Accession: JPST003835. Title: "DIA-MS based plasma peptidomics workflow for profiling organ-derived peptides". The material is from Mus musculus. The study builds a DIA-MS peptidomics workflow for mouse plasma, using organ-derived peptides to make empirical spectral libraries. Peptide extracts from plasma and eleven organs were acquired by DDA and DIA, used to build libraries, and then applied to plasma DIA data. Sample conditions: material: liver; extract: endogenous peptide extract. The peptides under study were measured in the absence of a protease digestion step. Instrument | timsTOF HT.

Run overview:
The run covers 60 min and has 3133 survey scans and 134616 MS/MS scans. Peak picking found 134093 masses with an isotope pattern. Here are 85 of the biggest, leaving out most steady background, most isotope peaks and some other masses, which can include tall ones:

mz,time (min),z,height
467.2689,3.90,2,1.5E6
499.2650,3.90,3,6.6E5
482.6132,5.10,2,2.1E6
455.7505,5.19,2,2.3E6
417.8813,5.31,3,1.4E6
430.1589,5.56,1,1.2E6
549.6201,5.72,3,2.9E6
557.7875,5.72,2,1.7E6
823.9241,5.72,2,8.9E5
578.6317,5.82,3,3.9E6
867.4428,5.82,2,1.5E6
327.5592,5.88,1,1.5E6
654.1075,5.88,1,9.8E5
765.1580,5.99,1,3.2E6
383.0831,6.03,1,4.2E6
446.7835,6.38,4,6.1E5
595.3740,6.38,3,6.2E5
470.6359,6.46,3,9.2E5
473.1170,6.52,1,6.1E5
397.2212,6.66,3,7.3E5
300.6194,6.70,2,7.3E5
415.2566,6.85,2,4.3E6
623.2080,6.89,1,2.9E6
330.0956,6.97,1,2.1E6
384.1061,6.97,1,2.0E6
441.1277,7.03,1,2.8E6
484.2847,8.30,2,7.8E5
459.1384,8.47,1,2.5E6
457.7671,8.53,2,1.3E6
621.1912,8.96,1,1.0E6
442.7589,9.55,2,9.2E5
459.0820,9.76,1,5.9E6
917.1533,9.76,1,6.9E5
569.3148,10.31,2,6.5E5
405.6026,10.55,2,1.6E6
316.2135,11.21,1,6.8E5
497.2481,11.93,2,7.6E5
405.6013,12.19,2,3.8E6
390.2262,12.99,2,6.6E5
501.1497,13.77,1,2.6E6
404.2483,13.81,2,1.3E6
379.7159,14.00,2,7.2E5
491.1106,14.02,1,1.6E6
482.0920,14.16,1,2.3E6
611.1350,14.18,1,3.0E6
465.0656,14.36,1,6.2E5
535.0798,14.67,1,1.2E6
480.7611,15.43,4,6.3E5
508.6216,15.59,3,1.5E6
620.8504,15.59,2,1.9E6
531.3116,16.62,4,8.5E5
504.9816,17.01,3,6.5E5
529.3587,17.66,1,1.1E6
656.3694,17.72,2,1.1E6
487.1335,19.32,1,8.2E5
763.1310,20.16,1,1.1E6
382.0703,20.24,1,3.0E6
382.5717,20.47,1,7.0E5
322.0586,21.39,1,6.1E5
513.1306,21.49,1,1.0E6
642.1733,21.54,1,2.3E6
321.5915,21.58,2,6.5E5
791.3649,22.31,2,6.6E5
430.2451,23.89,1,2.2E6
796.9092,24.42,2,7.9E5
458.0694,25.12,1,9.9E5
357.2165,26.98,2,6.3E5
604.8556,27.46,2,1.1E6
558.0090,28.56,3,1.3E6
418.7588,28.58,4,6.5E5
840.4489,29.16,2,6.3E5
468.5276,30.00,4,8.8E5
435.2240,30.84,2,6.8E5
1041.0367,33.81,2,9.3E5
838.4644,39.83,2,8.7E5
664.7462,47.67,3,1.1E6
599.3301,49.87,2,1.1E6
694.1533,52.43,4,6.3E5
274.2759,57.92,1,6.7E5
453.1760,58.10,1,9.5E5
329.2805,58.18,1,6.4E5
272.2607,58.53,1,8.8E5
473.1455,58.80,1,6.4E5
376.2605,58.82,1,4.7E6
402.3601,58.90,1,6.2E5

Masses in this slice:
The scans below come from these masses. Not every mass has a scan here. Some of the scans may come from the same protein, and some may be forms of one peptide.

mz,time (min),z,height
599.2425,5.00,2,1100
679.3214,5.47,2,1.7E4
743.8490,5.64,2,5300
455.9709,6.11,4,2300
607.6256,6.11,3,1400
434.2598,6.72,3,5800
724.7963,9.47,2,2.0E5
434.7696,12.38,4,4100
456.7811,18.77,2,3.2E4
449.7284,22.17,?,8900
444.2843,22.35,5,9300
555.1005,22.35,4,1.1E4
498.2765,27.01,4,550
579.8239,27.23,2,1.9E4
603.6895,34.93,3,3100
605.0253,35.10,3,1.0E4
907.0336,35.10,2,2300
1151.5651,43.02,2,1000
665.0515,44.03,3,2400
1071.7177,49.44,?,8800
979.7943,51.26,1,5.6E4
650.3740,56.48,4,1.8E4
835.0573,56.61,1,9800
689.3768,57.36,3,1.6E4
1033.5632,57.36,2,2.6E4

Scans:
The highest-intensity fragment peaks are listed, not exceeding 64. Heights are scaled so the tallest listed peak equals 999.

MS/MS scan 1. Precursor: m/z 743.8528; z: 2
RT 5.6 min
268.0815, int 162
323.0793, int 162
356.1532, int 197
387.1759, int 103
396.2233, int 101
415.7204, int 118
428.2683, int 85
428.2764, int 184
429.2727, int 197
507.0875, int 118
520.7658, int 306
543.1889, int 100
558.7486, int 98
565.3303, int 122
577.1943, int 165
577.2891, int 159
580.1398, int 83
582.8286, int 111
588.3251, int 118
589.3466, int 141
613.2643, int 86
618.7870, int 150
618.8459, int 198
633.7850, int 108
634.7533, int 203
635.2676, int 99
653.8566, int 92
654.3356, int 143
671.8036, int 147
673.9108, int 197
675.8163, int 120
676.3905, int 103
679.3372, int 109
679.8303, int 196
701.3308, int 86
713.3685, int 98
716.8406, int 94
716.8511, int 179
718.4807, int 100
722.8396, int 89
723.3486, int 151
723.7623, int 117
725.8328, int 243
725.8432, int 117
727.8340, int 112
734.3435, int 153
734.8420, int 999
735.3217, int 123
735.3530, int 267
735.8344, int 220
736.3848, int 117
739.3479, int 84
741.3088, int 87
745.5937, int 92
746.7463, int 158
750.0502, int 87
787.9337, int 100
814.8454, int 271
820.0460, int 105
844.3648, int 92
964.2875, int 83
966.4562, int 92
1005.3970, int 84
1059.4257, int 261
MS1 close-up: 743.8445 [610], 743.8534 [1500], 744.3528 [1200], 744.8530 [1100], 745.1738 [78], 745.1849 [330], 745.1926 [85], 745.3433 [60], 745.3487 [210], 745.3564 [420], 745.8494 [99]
Sequence: ESTEGPGTGQDRPR, tentative, 60%
From: Sterol 26-hydroxylase, mitochondrial (Cyp27a1, Q9DBG1), if the peptide is right
Interpreted peaks:
ion	m/z
y3	428.2764
y10²⁺	520.7658
y5-NH3	654.3356
y13²⁺	679.3372
prec-H2O²⁺	734.8420
prec-NH3²⁺	735.3217
b8-H2O	741.3088
y9-NH3	966.4562
b11	1059.4257

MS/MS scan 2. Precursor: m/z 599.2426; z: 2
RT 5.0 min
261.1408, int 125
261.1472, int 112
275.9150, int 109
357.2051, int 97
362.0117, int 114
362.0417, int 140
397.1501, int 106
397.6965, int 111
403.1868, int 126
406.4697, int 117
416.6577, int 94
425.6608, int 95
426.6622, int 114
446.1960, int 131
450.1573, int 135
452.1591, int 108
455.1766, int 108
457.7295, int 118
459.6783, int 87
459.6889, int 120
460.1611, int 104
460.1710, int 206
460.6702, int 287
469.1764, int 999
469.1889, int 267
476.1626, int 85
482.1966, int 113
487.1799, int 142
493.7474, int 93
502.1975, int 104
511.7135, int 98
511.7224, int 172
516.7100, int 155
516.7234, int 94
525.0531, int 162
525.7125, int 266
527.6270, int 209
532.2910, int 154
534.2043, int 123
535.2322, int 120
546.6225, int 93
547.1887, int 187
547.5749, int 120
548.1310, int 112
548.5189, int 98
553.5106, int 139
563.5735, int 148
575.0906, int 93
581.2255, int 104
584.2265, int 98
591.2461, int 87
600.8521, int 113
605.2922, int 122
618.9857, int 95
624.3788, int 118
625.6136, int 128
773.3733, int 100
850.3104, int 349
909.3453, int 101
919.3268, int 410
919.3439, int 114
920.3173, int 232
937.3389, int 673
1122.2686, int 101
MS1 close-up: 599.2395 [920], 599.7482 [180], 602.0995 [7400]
Sequence: SGHHDGSGDSLE, good, 90%
From: Mitochondrial import receptor subunit TOM70 (Tomm70, Q9CZW5)
Interpreted peaks:
ion	m/z
y2	261.1472
internal-HDGS	397.1501
b9-H2O²⁺	416.6577
b9²⁺	425.6608
b10-H2O²⁺	460.1710
b10²⁺	469.1764
b11-H2O²⁺	516.7100
b11²⁺	525.7125
b5	534.2043
b9	850.3104
a10	909.3453
b10-H2O	919.3268
b10	937.3389

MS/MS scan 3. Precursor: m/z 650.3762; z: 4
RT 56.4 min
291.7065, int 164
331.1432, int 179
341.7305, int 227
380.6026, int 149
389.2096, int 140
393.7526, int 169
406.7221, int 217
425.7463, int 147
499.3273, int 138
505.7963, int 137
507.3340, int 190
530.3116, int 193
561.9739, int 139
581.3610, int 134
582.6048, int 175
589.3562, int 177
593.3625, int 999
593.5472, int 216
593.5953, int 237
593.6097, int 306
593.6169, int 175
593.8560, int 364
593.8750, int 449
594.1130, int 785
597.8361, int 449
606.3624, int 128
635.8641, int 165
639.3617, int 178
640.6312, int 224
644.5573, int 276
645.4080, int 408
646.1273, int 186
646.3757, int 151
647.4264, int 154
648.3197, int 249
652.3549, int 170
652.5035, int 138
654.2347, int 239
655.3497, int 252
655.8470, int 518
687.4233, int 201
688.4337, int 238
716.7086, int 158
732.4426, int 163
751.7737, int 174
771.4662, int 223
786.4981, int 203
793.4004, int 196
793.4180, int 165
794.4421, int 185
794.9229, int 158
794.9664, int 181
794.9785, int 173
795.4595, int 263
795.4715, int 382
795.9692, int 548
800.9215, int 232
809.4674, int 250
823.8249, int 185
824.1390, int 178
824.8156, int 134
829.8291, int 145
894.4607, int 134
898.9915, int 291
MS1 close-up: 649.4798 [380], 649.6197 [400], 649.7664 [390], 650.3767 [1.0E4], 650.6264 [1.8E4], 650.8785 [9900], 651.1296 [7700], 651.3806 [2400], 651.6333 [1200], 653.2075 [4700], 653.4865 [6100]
Sequence: [+42.0106]-ADTGLRRVVPSDLYPLVLRFLR, tentative, 60%
From: Nucleolar and coiled-body phosphoprotein 1 (Nolc1, E9Q5C9), if the peptide is right
Interpreted peaks:
ion	m/z
y6-NH3²⁺	393.7526
b7²⁺	406.7221
b9²⁺	505.7963
y8²⁺	507.3340
y13³⁺	530.3116
y20⁴⁺	593.3625
y20⁴⁺+i	593.6097
y20⁴⁺+2i	593.8560
b11²⁺	597.8361
y10²⁺	645.4080
prec-NH3⁴⁺	646.1273
prec-NH3⁴⁺+i	646.3757
b12²⁺	655.3497
y5-NH3	687.4233
y6-NH3	786.4981
b14²⁺	793.4180
y13²⁺	794.9664

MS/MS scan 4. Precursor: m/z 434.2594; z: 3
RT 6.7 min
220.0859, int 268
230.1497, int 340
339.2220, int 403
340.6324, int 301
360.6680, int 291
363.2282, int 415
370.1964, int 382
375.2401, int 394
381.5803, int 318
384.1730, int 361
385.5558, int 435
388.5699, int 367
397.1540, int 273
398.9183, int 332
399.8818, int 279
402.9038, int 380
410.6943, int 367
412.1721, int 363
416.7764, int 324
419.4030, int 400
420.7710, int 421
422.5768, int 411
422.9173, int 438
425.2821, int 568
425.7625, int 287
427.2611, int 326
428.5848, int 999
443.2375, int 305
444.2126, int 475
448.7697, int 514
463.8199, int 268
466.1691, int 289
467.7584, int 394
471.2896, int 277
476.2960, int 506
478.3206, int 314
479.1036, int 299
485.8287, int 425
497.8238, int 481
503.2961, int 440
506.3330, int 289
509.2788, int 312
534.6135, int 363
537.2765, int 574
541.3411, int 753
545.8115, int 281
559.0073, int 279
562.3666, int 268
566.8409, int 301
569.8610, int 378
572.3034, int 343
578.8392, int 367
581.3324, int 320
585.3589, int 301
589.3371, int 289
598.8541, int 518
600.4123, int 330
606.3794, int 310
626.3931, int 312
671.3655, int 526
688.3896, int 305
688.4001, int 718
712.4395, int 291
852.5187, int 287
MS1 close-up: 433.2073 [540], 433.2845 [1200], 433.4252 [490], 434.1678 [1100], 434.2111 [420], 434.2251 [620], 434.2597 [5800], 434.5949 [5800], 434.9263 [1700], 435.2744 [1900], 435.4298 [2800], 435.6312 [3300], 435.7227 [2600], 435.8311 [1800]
Sequence: STKAPKVKLQSN, good, 90%
From: Nucleolar and coiled-body phosphoprotein 1 (Nolc1, E9Q5C9)
Interpreted peaks:
ion	m/z
b8²⁺	420.7710
prec-NH3³⁺	428.5848
y4-NH3	444.2126
y8-NH3²⁺	448.7697
b10²⁺	541.3411
y5-NH3	572.3034
y5	589.3371
y11-NH3²⁺	598.8541
y6-NH3	671.3655
y6	688.4001
b7	712.4395

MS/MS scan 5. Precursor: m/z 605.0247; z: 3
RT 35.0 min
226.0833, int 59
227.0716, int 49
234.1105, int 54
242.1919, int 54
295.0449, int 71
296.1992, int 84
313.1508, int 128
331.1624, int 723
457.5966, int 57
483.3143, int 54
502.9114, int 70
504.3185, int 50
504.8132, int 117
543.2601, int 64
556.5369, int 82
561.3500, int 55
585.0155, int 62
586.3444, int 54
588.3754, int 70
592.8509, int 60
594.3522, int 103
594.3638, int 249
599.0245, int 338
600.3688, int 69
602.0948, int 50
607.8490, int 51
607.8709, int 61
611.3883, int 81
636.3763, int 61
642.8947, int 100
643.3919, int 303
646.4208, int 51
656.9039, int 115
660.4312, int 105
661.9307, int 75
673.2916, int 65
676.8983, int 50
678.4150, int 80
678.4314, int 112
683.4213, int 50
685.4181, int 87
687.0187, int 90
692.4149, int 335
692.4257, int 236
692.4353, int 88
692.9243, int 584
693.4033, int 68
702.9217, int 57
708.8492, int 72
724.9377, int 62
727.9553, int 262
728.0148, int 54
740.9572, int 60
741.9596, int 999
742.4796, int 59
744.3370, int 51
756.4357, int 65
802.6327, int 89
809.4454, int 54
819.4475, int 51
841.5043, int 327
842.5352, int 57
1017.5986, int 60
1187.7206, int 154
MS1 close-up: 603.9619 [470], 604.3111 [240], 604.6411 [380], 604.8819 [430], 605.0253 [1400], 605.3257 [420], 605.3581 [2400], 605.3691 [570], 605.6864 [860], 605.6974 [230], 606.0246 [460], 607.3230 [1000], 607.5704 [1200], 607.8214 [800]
Sequence: AVIKETLRLYPVVPTN, good, 90%
From: Sterol 26-hydroxylase, mitochondrial (Cyp27a1, Q9DBG1)
Interpreted peaks:
ion	m/z
y2	234.1105
internal-PVV	296.1992
y3-H2O	313.1508
y3	331.1624
b9-NH3²⁺	504.3185
y10²⁺	586.3444
b10²⁺	594.3638
prec-H2O³⁺	599.0245
b11²⁺	642.8947
b12-H2O²⁺	683.4213
b12²⁺	692.4257
b13²⁺	741.9596
y13-H2O²⁺	756.4357
b10	1187.7206

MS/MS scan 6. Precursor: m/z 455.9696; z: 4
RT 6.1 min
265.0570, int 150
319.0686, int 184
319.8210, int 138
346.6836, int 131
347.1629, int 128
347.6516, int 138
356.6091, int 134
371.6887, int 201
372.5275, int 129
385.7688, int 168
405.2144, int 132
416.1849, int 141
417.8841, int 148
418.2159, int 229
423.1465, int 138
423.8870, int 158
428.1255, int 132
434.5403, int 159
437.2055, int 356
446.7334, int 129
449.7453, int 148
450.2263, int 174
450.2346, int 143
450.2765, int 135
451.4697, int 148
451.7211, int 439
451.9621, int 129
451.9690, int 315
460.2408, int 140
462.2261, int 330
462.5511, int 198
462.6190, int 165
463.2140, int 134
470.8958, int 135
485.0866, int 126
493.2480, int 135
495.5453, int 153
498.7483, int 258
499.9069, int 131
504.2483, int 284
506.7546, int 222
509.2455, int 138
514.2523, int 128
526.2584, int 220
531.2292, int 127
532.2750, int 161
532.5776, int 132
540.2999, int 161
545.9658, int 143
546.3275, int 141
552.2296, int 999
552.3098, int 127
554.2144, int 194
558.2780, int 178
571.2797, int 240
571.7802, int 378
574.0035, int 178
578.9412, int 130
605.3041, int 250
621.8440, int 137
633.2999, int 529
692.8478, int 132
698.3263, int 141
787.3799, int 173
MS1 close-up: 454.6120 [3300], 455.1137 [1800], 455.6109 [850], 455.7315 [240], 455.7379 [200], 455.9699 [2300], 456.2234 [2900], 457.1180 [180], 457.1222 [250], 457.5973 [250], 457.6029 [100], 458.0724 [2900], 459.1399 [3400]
Sequence: ARFEEHKNEKDMMR, firm, 99%
From: NADH dehydrogenase [ubiquinone] 1 beta subcomplex subunit 9 (Ndufb9, Q9CQJ8)
Interpreted peaks:
ion	m/z
b10³⁺	423.8870
y3	437.2055
prec-H2O⁴⁺	451.4697
prec-NH3⁴⁺	451.7211
prec-NH3⁴⁺+i	451.9690
b11³⁺	462.2261
b4	504.2483
b8²⁺	506.7546
y8²⁺	526.2584
y4	552.2296
b9²⁺	571.2797
a5	605.3041
b5	633.2999
b11²⁺	692.8478

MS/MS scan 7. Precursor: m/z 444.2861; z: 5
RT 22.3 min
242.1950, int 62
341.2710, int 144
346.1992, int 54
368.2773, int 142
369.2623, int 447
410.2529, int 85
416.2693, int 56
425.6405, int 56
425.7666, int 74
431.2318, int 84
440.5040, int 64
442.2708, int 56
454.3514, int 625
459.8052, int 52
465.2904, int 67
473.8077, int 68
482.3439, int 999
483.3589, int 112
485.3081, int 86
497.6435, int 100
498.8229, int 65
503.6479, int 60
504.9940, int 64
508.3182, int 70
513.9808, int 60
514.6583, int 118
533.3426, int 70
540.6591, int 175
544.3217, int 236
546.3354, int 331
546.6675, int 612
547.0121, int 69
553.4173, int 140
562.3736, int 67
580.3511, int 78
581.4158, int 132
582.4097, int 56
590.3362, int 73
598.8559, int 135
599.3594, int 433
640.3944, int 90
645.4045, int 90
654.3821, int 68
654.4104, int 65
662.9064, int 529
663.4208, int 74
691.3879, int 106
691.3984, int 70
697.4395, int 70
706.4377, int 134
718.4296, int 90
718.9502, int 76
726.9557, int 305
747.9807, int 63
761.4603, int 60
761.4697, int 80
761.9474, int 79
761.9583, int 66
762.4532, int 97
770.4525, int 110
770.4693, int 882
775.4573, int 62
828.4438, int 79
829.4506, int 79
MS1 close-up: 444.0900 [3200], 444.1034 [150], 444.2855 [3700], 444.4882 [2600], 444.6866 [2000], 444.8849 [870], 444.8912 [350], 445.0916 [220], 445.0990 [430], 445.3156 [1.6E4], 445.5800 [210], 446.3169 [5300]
Sequence: RIVLVPSKKVRLHFLQRQ, firm, 99%
From: Sterol 26-hydroxylase, mitochondrial (Cyp27a1, Q9DBG1)
Interpreted peaks:
ion	m/z
a2	242.1950
a3	341.2710
y5²⁺	346.1992
b3	369.2623
y3	431.2318
y10³⁺	442.2708
a4	454.3514
b4	482.3439
y12³⁺	513.9808
y4	544.3217
y13³⁺	546.3354
y13³⁺+i	546.6675
a5	553.4173
b5	581.4158
y9-NH3²⁺	590.3362
y9²⁺	598.8559
y10-NH3²⁺	654.3821
y10²⁺	662.9064
y5	691.3879
y11-NH3²⁺	718.4296
y11²⁺	726.9557
y12-H2O²⁺	761.4603
y12-NH3²⁺	761.9474
y12-H2O²⁺+i	761.9583
y12-H2O²⁺+2i	762.4532
y12²⁺	770.4693
y6	828.4438
y6+i	829.4506

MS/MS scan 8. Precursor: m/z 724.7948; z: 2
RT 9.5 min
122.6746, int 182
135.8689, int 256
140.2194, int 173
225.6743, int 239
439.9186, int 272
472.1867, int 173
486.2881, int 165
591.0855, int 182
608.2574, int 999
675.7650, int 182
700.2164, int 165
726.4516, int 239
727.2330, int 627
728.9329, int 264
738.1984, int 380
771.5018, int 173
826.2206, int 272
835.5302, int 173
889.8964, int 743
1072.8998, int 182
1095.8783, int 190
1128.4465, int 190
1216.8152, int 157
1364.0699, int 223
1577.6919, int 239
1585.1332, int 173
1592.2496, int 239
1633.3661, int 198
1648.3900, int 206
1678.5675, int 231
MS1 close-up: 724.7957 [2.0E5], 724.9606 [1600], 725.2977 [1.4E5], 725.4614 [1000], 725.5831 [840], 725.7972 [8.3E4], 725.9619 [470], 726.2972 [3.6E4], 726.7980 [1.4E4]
Sequence: none found

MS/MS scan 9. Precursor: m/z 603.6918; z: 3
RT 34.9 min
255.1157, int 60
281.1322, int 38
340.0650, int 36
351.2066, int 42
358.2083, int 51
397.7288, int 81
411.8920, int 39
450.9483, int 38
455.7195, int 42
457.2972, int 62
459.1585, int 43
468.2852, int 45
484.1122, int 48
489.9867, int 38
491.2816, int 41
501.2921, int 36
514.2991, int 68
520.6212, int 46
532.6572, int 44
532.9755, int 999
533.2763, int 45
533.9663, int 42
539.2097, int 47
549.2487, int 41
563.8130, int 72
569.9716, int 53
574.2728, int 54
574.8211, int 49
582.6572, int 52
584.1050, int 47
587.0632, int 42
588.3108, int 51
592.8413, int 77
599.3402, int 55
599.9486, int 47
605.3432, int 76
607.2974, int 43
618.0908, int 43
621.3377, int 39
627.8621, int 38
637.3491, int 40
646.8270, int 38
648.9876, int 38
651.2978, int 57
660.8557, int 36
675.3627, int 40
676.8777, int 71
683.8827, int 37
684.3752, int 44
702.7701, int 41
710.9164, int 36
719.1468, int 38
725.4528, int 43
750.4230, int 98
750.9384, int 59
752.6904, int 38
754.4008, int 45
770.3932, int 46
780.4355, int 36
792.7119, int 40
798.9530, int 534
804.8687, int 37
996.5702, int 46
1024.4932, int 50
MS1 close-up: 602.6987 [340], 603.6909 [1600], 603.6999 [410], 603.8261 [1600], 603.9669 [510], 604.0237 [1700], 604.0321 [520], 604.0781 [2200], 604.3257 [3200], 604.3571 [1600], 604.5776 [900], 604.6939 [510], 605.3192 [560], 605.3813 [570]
Sequence: LVPFVGRVHIGYLPNK, tentative, 60%
From: GTP cyclohydrolase 1 (Gch1, Q05915), if the peptide is right
Interpreted peaks:
ion	m/z
y3	358.2083
y14³⁺	532.9755
y13²⁺	750.4230
y14²⁺	798.9530

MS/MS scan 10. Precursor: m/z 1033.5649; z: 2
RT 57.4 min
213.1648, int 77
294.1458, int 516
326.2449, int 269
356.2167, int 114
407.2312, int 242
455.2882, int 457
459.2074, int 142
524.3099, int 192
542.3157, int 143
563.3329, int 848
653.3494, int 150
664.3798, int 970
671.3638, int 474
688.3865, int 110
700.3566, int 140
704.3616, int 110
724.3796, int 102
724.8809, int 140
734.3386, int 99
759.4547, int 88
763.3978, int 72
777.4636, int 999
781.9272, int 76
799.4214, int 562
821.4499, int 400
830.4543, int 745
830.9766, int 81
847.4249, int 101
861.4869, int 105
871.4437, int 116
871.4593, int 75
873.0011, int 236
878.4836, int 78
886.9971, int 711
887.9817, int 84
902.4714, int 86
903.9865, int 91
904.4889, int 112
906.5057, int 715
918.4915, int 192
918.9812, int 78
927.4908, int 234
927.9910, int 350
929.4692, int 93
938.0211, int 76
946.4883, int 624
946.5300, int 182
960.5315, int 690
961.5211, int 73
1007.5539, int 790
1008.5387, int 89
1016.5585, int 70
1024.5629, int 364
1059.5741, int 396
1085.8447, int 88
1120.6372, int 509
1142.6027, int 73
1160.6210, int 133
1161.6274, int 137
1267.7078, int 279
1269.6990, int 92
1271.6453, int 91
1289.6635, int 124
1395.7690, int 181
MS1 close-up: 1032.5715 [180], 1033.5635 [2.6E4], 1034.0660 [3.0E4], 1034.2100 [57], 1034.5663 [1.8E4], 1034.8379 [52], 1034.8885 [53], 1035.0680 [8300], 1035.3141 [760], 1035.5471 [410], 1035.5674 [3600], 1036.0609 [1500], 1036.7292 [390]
Sequence: VLLESEQFLTELTRLFQ, firm, 99%
From: Signal recognition particle 14 kDa protein (Srp14, P16254)
Interpreted peaks:
ion	m/z
y2	294.1458
b3	326.2449
internal-LLE	356.2167
y3	407.2312
b4	455.2882
internal-LESE	459.2074
b5-H2O	524.3099
b5	542.3157
y4	563.3329
b6-H2O	653.3494
y5	664.3798
b6	671.3638
y6-H2O	759.4547
y6	777.4636
b7	799.4214
b14-H2O²⁺	821.4499
b14²⁺	830.4543
b15-NH3²⁺	878.4836
b15²⁺	886.9971
y7	906.5057
y15-H2O²⁺	918.4915
y15-NH3²⁺	918.9812
y15²⁺	927.4908
y15²⁺+i	927.9910
b8-NH3	929.4692
b8	946.4883
b16²⁺	960.5315
y8	1007.5539
prec-H2O²⁺	1024.5629
b9	1059.5741
y9	1120.6372
b10-H2O	1142.6027
b10	1160.6210
b10+i	1161.6274
y10	1267.7078
b11-H2O	1271.6453
b11	1289.6635
y11	1395.7690

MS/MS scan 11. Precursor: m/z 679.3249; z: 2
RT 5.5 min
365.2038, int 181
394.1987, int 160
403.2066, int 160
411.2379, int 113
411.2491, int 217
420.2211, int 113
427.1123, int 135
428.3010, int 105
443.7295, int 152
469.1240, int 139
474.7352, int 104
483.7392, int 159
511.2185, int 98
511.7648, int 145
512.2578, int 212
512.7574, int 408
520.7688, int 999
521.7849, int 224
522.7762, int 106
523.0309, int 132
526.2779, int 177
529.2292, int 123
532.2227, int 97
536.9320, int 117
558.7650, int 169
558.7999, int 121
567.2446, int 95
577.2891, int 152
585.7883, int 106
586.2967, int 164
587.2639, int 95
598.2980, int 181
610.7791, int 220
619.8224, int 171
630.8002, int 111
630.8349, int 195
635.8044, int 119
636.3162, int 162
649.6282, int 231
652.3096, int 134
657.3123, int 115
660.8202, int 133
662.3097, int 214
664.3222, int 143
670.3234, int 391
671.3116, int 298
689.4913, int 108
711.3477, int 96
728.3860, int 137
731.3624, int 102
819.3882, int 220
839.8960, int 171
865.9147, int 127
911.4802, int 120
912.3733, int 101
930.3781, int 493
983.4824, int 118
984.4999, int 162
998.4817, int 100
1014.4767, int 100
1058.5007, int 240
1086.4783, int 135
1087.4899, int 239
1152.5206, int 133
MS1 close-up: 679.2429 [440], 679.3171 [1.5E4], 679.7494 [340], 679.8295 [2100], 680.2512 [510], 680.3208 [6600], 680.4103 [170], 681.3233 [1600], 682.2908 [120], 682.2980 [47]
Sequence: STEGPGTGQDRPR, firm, 99%
From: Sterol 26-hydroxylase, mitochondrial (Cyp27a1, Q9DBG1)
Interpreted peaks:
ion	m/z
y3-NH3	411.2491
y8²⁺	443.7295
y9-NH3²⁺	483.7392
b6-H2O	511.2185
y10-H2O²⁺	511.7648
y10-NH3²⁺	512.2578
y10²⁺	520.7688
y4-NH3	526.2779
b6	529.2292
y12²⁺	635.8044
prec-H2O²⁺	670.3234
y6-NH3	711.3477
y6	728.3860
b10-H2O	912.3733
b10	930.3781
y9	983.4824
b11	1086.4783
y11-NH3	1152.5206

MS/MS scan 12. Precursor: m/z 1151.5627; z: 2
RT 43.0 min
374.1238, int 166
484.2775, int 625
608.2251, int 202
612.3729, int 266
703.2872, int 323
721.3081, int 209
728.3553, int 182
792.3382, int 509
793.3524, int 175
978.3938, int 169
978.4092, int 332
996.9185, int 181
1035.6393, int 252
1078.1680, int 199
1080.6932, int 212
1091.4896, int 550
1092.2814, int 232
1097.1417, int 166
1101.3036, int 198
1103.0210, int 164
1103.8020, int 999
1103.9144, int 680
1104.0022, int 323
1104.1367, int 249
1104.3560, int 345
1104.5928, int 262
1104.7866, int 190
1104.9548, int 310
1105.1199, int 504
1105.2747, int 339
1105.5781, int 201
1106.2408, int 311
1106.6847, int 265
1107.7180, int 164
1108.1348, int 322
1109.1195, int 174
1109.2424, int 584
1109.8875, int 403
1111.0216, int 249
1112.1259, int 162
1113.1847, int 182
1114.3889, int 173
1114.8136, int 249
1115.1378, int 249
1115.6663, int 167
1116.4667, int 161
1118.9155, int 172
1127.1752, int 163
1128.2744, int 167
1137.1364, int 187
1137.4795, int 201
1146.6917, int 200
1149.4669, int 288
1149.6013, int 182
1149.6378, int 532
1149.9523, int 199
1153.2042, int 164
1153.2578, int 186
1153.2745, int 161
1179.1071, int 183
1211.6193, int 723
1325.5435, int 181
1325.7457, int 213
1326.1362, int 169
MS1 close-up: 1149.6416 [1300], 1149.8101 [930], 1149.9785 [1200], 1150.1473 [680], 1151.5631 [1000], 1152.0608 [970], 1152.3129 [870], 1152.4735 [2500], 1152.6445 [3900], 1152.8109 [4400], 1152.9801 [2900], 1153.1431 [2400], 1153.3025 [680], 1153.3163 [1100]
Sequence: [+42.0106]-SDEFSLADALPEQSSAKPPAVT, good, 90%
From: MAPK-interacting and spindle-stabilizing protein-like (Mapk1ip1l, Q8BH93)
Interpreted peaks:
ion	m/z
b3	374.1238
y5	484.2775
b5	608.2251
y6	612.3729
b6-H2O	703.2872
b6	721.3081
b7	792.3382
b9	978.4092
b10	1091.4896
y12	1211.6193

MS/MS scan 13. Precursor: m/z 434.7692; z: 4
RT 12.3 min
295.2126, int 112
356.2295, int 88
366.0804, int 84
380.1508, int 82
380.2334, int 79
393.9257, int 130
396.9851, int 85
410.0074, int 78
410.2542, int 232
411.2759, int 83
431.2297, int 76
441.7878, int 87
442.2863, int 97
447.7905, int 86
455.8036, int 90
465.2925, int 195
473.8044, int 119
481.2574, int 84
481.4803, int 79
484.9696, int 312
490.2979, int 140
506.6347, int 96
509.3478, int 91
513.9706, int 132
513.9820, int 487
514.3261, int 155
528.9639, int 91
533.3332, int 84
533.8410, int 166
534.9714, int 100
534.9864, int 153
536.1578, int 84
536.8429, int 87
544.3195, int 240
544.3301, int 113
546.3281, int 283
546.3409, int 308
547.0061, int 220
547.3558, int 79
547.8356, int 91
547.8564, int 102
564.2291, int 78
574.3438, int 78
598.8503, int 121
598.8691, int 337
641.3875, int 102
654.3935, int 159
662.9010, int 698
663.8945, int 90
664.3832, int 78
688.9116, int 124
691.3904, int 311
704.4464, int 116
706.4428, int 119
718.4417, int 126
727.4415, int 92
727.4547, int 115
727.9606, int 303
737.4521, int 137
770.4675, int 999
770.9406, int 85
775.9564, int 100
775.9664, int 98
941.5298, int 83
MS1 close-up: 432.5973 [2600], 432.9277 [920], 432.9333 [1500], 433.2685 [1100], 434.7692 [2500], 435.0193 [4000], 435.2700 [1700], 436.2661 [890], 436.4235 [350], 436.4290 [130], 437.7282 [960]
Relative to scan 7, the neutral mass is about 481.35 Da lighter. Recurring here: that scan's y3, y4, y5, y9²⁺, y10²⁺, y12²⁺, y12³⁺ and y13³⁺.
Sequence: VPSKKVRLHFLQRQ, firm, 99%
From: Sterol 26-hydroxylase, mitochondrial (Cyp27a1, Q9DBG1)
Interpreted peaks:
ion	m/z
y3	431.2297
y11³⁺	484.9696
y12³⁺	513.9820
b9-H2O²⁺	514.3261
y4	544.3195
y13³⁺	546.3281
y9²⁺	598.8503
y10-NH3²⁺	654.3935
y10²⁺	662.9010
y5	691.3904
y11-NH3²⁺	718.4417
y12²⁺	770.4675
y7	941.5298

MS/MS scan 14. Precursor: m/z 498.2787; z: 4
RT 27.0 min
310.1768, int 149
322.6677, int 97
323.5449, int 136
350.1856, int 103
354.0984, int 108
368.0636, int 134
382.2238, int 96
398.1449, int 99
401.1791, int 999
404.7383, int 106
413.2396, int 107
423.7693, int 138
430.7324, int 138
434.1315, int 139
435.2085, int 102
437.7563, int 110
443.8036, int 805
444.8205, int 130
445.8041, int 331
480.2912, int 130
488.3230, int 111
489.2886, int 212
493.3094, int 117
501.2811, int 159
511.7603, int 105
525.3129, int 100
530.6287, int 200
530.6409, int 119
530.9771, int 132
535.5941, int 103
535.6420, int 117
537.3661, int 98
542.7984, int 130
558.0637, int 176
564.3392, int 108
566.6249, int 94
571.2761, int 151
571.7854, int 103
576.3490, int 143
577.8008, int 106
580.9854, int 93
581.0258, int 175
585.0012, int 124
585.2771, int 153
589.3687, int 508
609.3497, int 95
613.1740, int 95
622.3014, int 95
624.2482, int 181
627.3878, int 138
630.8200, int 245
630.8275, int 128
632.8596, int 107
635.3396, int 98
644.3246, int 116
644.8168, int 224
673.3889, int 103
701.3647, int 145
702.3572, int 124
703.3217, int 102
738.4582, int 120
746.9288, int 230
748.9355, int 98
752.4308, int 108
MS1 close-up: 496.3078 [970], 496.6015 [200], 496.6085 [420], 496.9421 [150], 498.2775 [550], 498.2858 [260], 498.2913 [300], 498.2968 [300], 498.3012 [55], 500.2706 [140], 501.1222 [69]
Sequence: REDPKTREEFLTLIRS, good, 90%
From: GTP cyclohydrolase 1 (Gch1, Q05915)
Interpreted peaks:
ion	m/z
b3	401.1791
y4	488.3230
y13³⁺	530.6409
y13³⁺+i	530.9771
b9²⁺	571.2761
y5	589.3687
b10²⁺	644.8168
b11²⁺	701.3647
y12²⁺	746.9288

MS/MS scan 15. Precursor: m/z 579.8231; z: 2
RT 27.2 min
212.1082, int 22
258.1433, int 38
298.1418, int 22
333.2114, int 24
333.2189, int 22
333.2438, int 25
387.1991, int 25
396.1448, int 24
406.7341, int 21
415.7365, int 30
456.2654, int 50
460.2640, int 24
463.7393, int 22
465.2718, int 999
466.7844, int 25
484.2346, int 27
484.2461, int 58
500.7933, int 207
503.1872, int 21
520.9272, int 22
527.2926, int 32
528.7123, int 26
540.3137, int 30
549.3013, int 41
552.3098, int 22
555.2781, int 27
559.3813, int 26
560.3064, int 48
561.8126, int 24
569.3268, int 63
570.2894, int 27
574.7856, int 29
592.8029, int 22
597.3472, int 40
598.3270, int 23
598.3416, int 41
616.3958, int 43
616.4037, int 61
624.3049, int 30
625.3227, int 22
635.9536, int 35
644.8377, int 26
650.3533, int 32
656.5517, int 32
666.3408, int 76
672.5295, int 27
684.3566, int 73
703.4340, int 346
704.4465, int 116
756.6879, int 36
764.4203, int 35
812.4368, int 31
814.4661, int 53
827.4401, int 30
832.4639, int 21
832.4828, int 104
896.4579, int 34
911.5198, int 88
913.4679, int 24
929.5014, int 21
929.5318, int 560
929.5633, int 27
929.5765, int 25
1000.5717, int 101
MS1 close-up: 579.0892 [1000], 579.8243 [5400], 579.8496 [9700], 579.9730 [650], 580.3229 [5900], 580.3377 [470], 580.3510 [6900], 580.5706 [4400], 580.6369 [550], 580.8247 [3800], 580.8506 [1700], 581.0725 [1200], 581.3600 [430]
Sequence: ASAPESGLLSKV, firm, 99%
From: Isochorismatase domain-containing protein 1 (Isoc1, Q91V64)
Interpreted peaks:
ion	m/z
internal-SGL	258.1433
internal-APE	298.1418
y3	333.2114
y9-H2O²⁺	456.2654
y9²⁺	465.2718
y10²⁺	500.7933
y5	559.3813
y6	616.4037
y7	703.4340
y8-H2O	814.4661
y8	832.4828
y9-H2O	911.5198
b10	913.4679
y9	929.5318
y10	1000.5717

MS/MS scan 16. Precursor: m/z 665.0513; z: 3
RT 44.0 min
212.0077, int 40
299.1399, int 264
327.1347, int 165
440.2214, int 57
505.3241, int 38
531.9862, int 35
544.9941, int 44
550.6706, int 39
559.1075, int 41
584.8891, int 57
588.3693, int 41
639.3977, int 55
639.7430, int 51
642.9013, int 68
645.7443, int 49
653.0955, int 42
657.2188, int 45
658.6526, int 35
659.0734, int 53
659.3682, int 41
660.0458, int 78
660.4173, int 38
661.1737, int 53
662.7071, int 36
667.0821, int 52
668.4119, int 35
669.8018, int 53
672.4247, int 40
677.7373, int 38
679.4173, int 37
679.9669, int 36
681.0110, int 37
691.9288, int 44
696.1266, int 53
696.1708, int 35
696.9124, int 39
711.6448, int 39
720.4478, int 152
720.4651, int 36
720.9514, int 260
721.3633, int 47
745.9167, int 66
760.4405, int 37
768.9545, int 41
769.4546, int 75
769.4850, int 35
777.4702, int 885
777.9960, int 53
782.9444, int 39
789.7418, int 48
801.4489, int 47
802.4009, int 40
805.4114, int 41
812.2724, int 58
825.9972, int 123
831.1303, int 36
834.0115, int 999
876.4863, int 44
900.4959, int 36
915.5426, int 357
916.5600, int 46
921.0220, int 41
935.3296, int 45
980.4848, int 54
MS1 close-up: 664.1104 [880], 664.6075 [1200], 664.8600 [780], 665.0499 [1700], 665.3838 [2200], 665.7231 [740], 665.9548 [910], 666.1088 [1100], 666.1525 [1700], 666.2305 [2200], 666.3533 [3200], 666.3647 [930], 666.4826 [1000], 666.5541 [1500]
Sequence: YYLNGVDALRLKLWLR, good, 90%
From: N-alpha-acetyltransferase 30 (Naa30, Q8CES0)
Interpreted peaks:
ion	m/z
a2	299.1399
b2	327.1347
b3	440.2214
y9²⁺	584.8891
y12²⁺	720.4478
y12²⁺+i	720.9514
b13²⁺	760.4405
y13-NH3²⁺	768.9545
y13-NH3²⁺+i	769.4546
y13²⁺	777.4702
y14²⁺	834.0115
y15²⁺	915.5426

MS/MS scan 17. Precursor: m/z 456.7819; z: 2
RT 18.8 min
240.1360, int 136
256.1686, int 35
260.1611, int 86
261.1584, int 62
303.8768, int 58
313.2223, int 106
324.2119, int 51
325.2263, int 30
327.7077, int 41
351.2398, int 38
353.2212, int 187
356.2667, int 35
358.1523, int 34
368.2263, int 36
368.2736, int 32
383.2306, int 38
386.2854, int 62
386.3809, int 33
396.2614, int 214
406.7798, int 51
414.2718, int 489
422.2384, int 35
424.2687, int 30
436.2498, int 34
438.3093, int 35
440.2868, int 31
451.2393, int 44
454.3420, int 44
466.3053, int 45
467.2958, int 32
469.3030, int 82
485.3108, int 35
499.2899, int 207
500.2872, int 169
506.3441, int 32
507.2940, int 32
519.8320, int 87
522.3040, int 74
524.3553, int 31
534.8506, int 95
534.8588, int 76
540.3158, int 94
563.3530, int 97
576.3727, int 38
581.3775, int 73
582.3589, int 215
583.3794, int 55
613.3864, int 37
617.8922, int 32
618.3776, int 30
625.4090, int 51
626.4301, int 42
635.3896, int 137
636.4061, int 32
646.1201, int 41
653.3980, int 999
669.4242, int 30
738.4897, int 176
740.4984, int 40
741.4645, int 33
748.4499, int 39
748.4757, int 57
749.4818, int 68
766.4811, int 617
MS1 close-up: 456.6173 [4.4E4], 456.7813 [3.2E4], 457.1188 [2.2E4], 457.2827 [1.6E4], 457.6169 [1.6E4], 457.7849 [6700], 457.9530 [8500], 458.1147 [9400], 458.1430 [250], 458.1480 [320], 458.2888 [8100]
Sequence: KATIPAALQ, good, 95%
From: Sterol 26-hydroxylase, mitochondrial (Cyp27a1, Q9DBG1)
Interpreted peaks:
ion	m/z
internal-PAA	240.1360
b5²⁺	256.1686
y2	260.1611
internal-IPAA	353.2212
internal-ATIP	383.2306
b4-H2O	396.2614
b4	414.2718
y5	499.2899
b6	582.3589
b7-H2O	635.3896
b7	653.3980
a8	738.4897
b8-H2O	748.4757
b8	766.4811

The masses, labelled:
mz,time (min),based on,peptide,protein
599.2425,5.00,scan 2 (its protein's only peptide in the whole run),SGHHDGSGDSLE,Tomm70 (rests on one peptide)
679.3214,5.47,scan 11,STEGPGTGQDRPR,Cyp27a1
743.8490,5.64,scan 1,ESTEGPGTGQDRPR (uncertain),"Cyp27a1, if the peptide is right"
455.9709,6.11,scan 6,ARFEEHKNEKDMMR,Ndufb9
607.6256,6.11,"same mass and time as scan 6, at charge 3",ARFEEHKNEKDMMR,Ndufb9
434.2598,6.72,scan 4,STKAPKVKLQSN,Nolc1
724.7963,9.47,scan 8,not assigned,-
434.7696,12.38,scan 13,VPSKKVRLHFLQRQ,Cyp27a1
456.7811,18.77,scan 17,KATIPAALQ,Cyp27a1
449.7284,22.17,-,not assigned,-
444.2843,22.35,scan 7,RIVLVPSKKVRLHFLQRQ,Cyp27a1
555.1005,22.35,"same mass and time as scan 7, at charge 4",RIVLVPSKKVRLHFLQRQ,Cyp27a1
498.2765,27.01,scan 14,REDPKTREEFLTLIRS,Gch1
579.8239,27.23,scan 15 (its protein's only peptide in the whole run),ASAPESGLLSKV,Isoc1 (rests on one peptide)
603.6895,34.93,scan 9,LVPFVGRVHIGYLPNK (uncertain),"Gch1, if the peptide is right"
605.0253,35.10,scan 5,AVIKETLRLYPVVPTN,Cyp27a1
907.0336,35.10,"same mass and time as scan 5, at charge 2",AVIKETLRLYPVVPTN,Cyp27a1
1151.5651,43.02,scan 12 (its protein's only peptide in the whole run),[+42.0106]-SDEFSLADALPEQSSAKPPAVT,Mapk1ip1l (rests on one peptide)
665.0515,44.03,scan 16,YYLNGVDALRLKLWLR,Naa30
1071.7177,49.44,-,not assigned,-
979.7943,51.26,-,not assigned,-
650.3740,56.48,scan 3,[+42.0106]-ADTGLRRVVPSDLYPLVLRFLR (uncertain),"Nolc1, if the peptide is right"
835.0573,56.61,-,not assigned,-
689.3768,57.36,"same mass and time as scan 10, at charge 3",VLLESEQFLTELTRLFQ,Srp14
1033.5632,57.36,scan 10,VLLESEQFLTELTRLFQ,Srp14

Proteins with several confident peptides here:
- Scans 5, 7, 11, 13 and 17: 5 peptides of Sterol 26-hydroxylase, mitochondrial (Cyp27a1, Q9DBG1). These scans cover residues 31-39, 43-55, 390-405 and 516-533 of its 533 residues. Scan 1 may belong here too.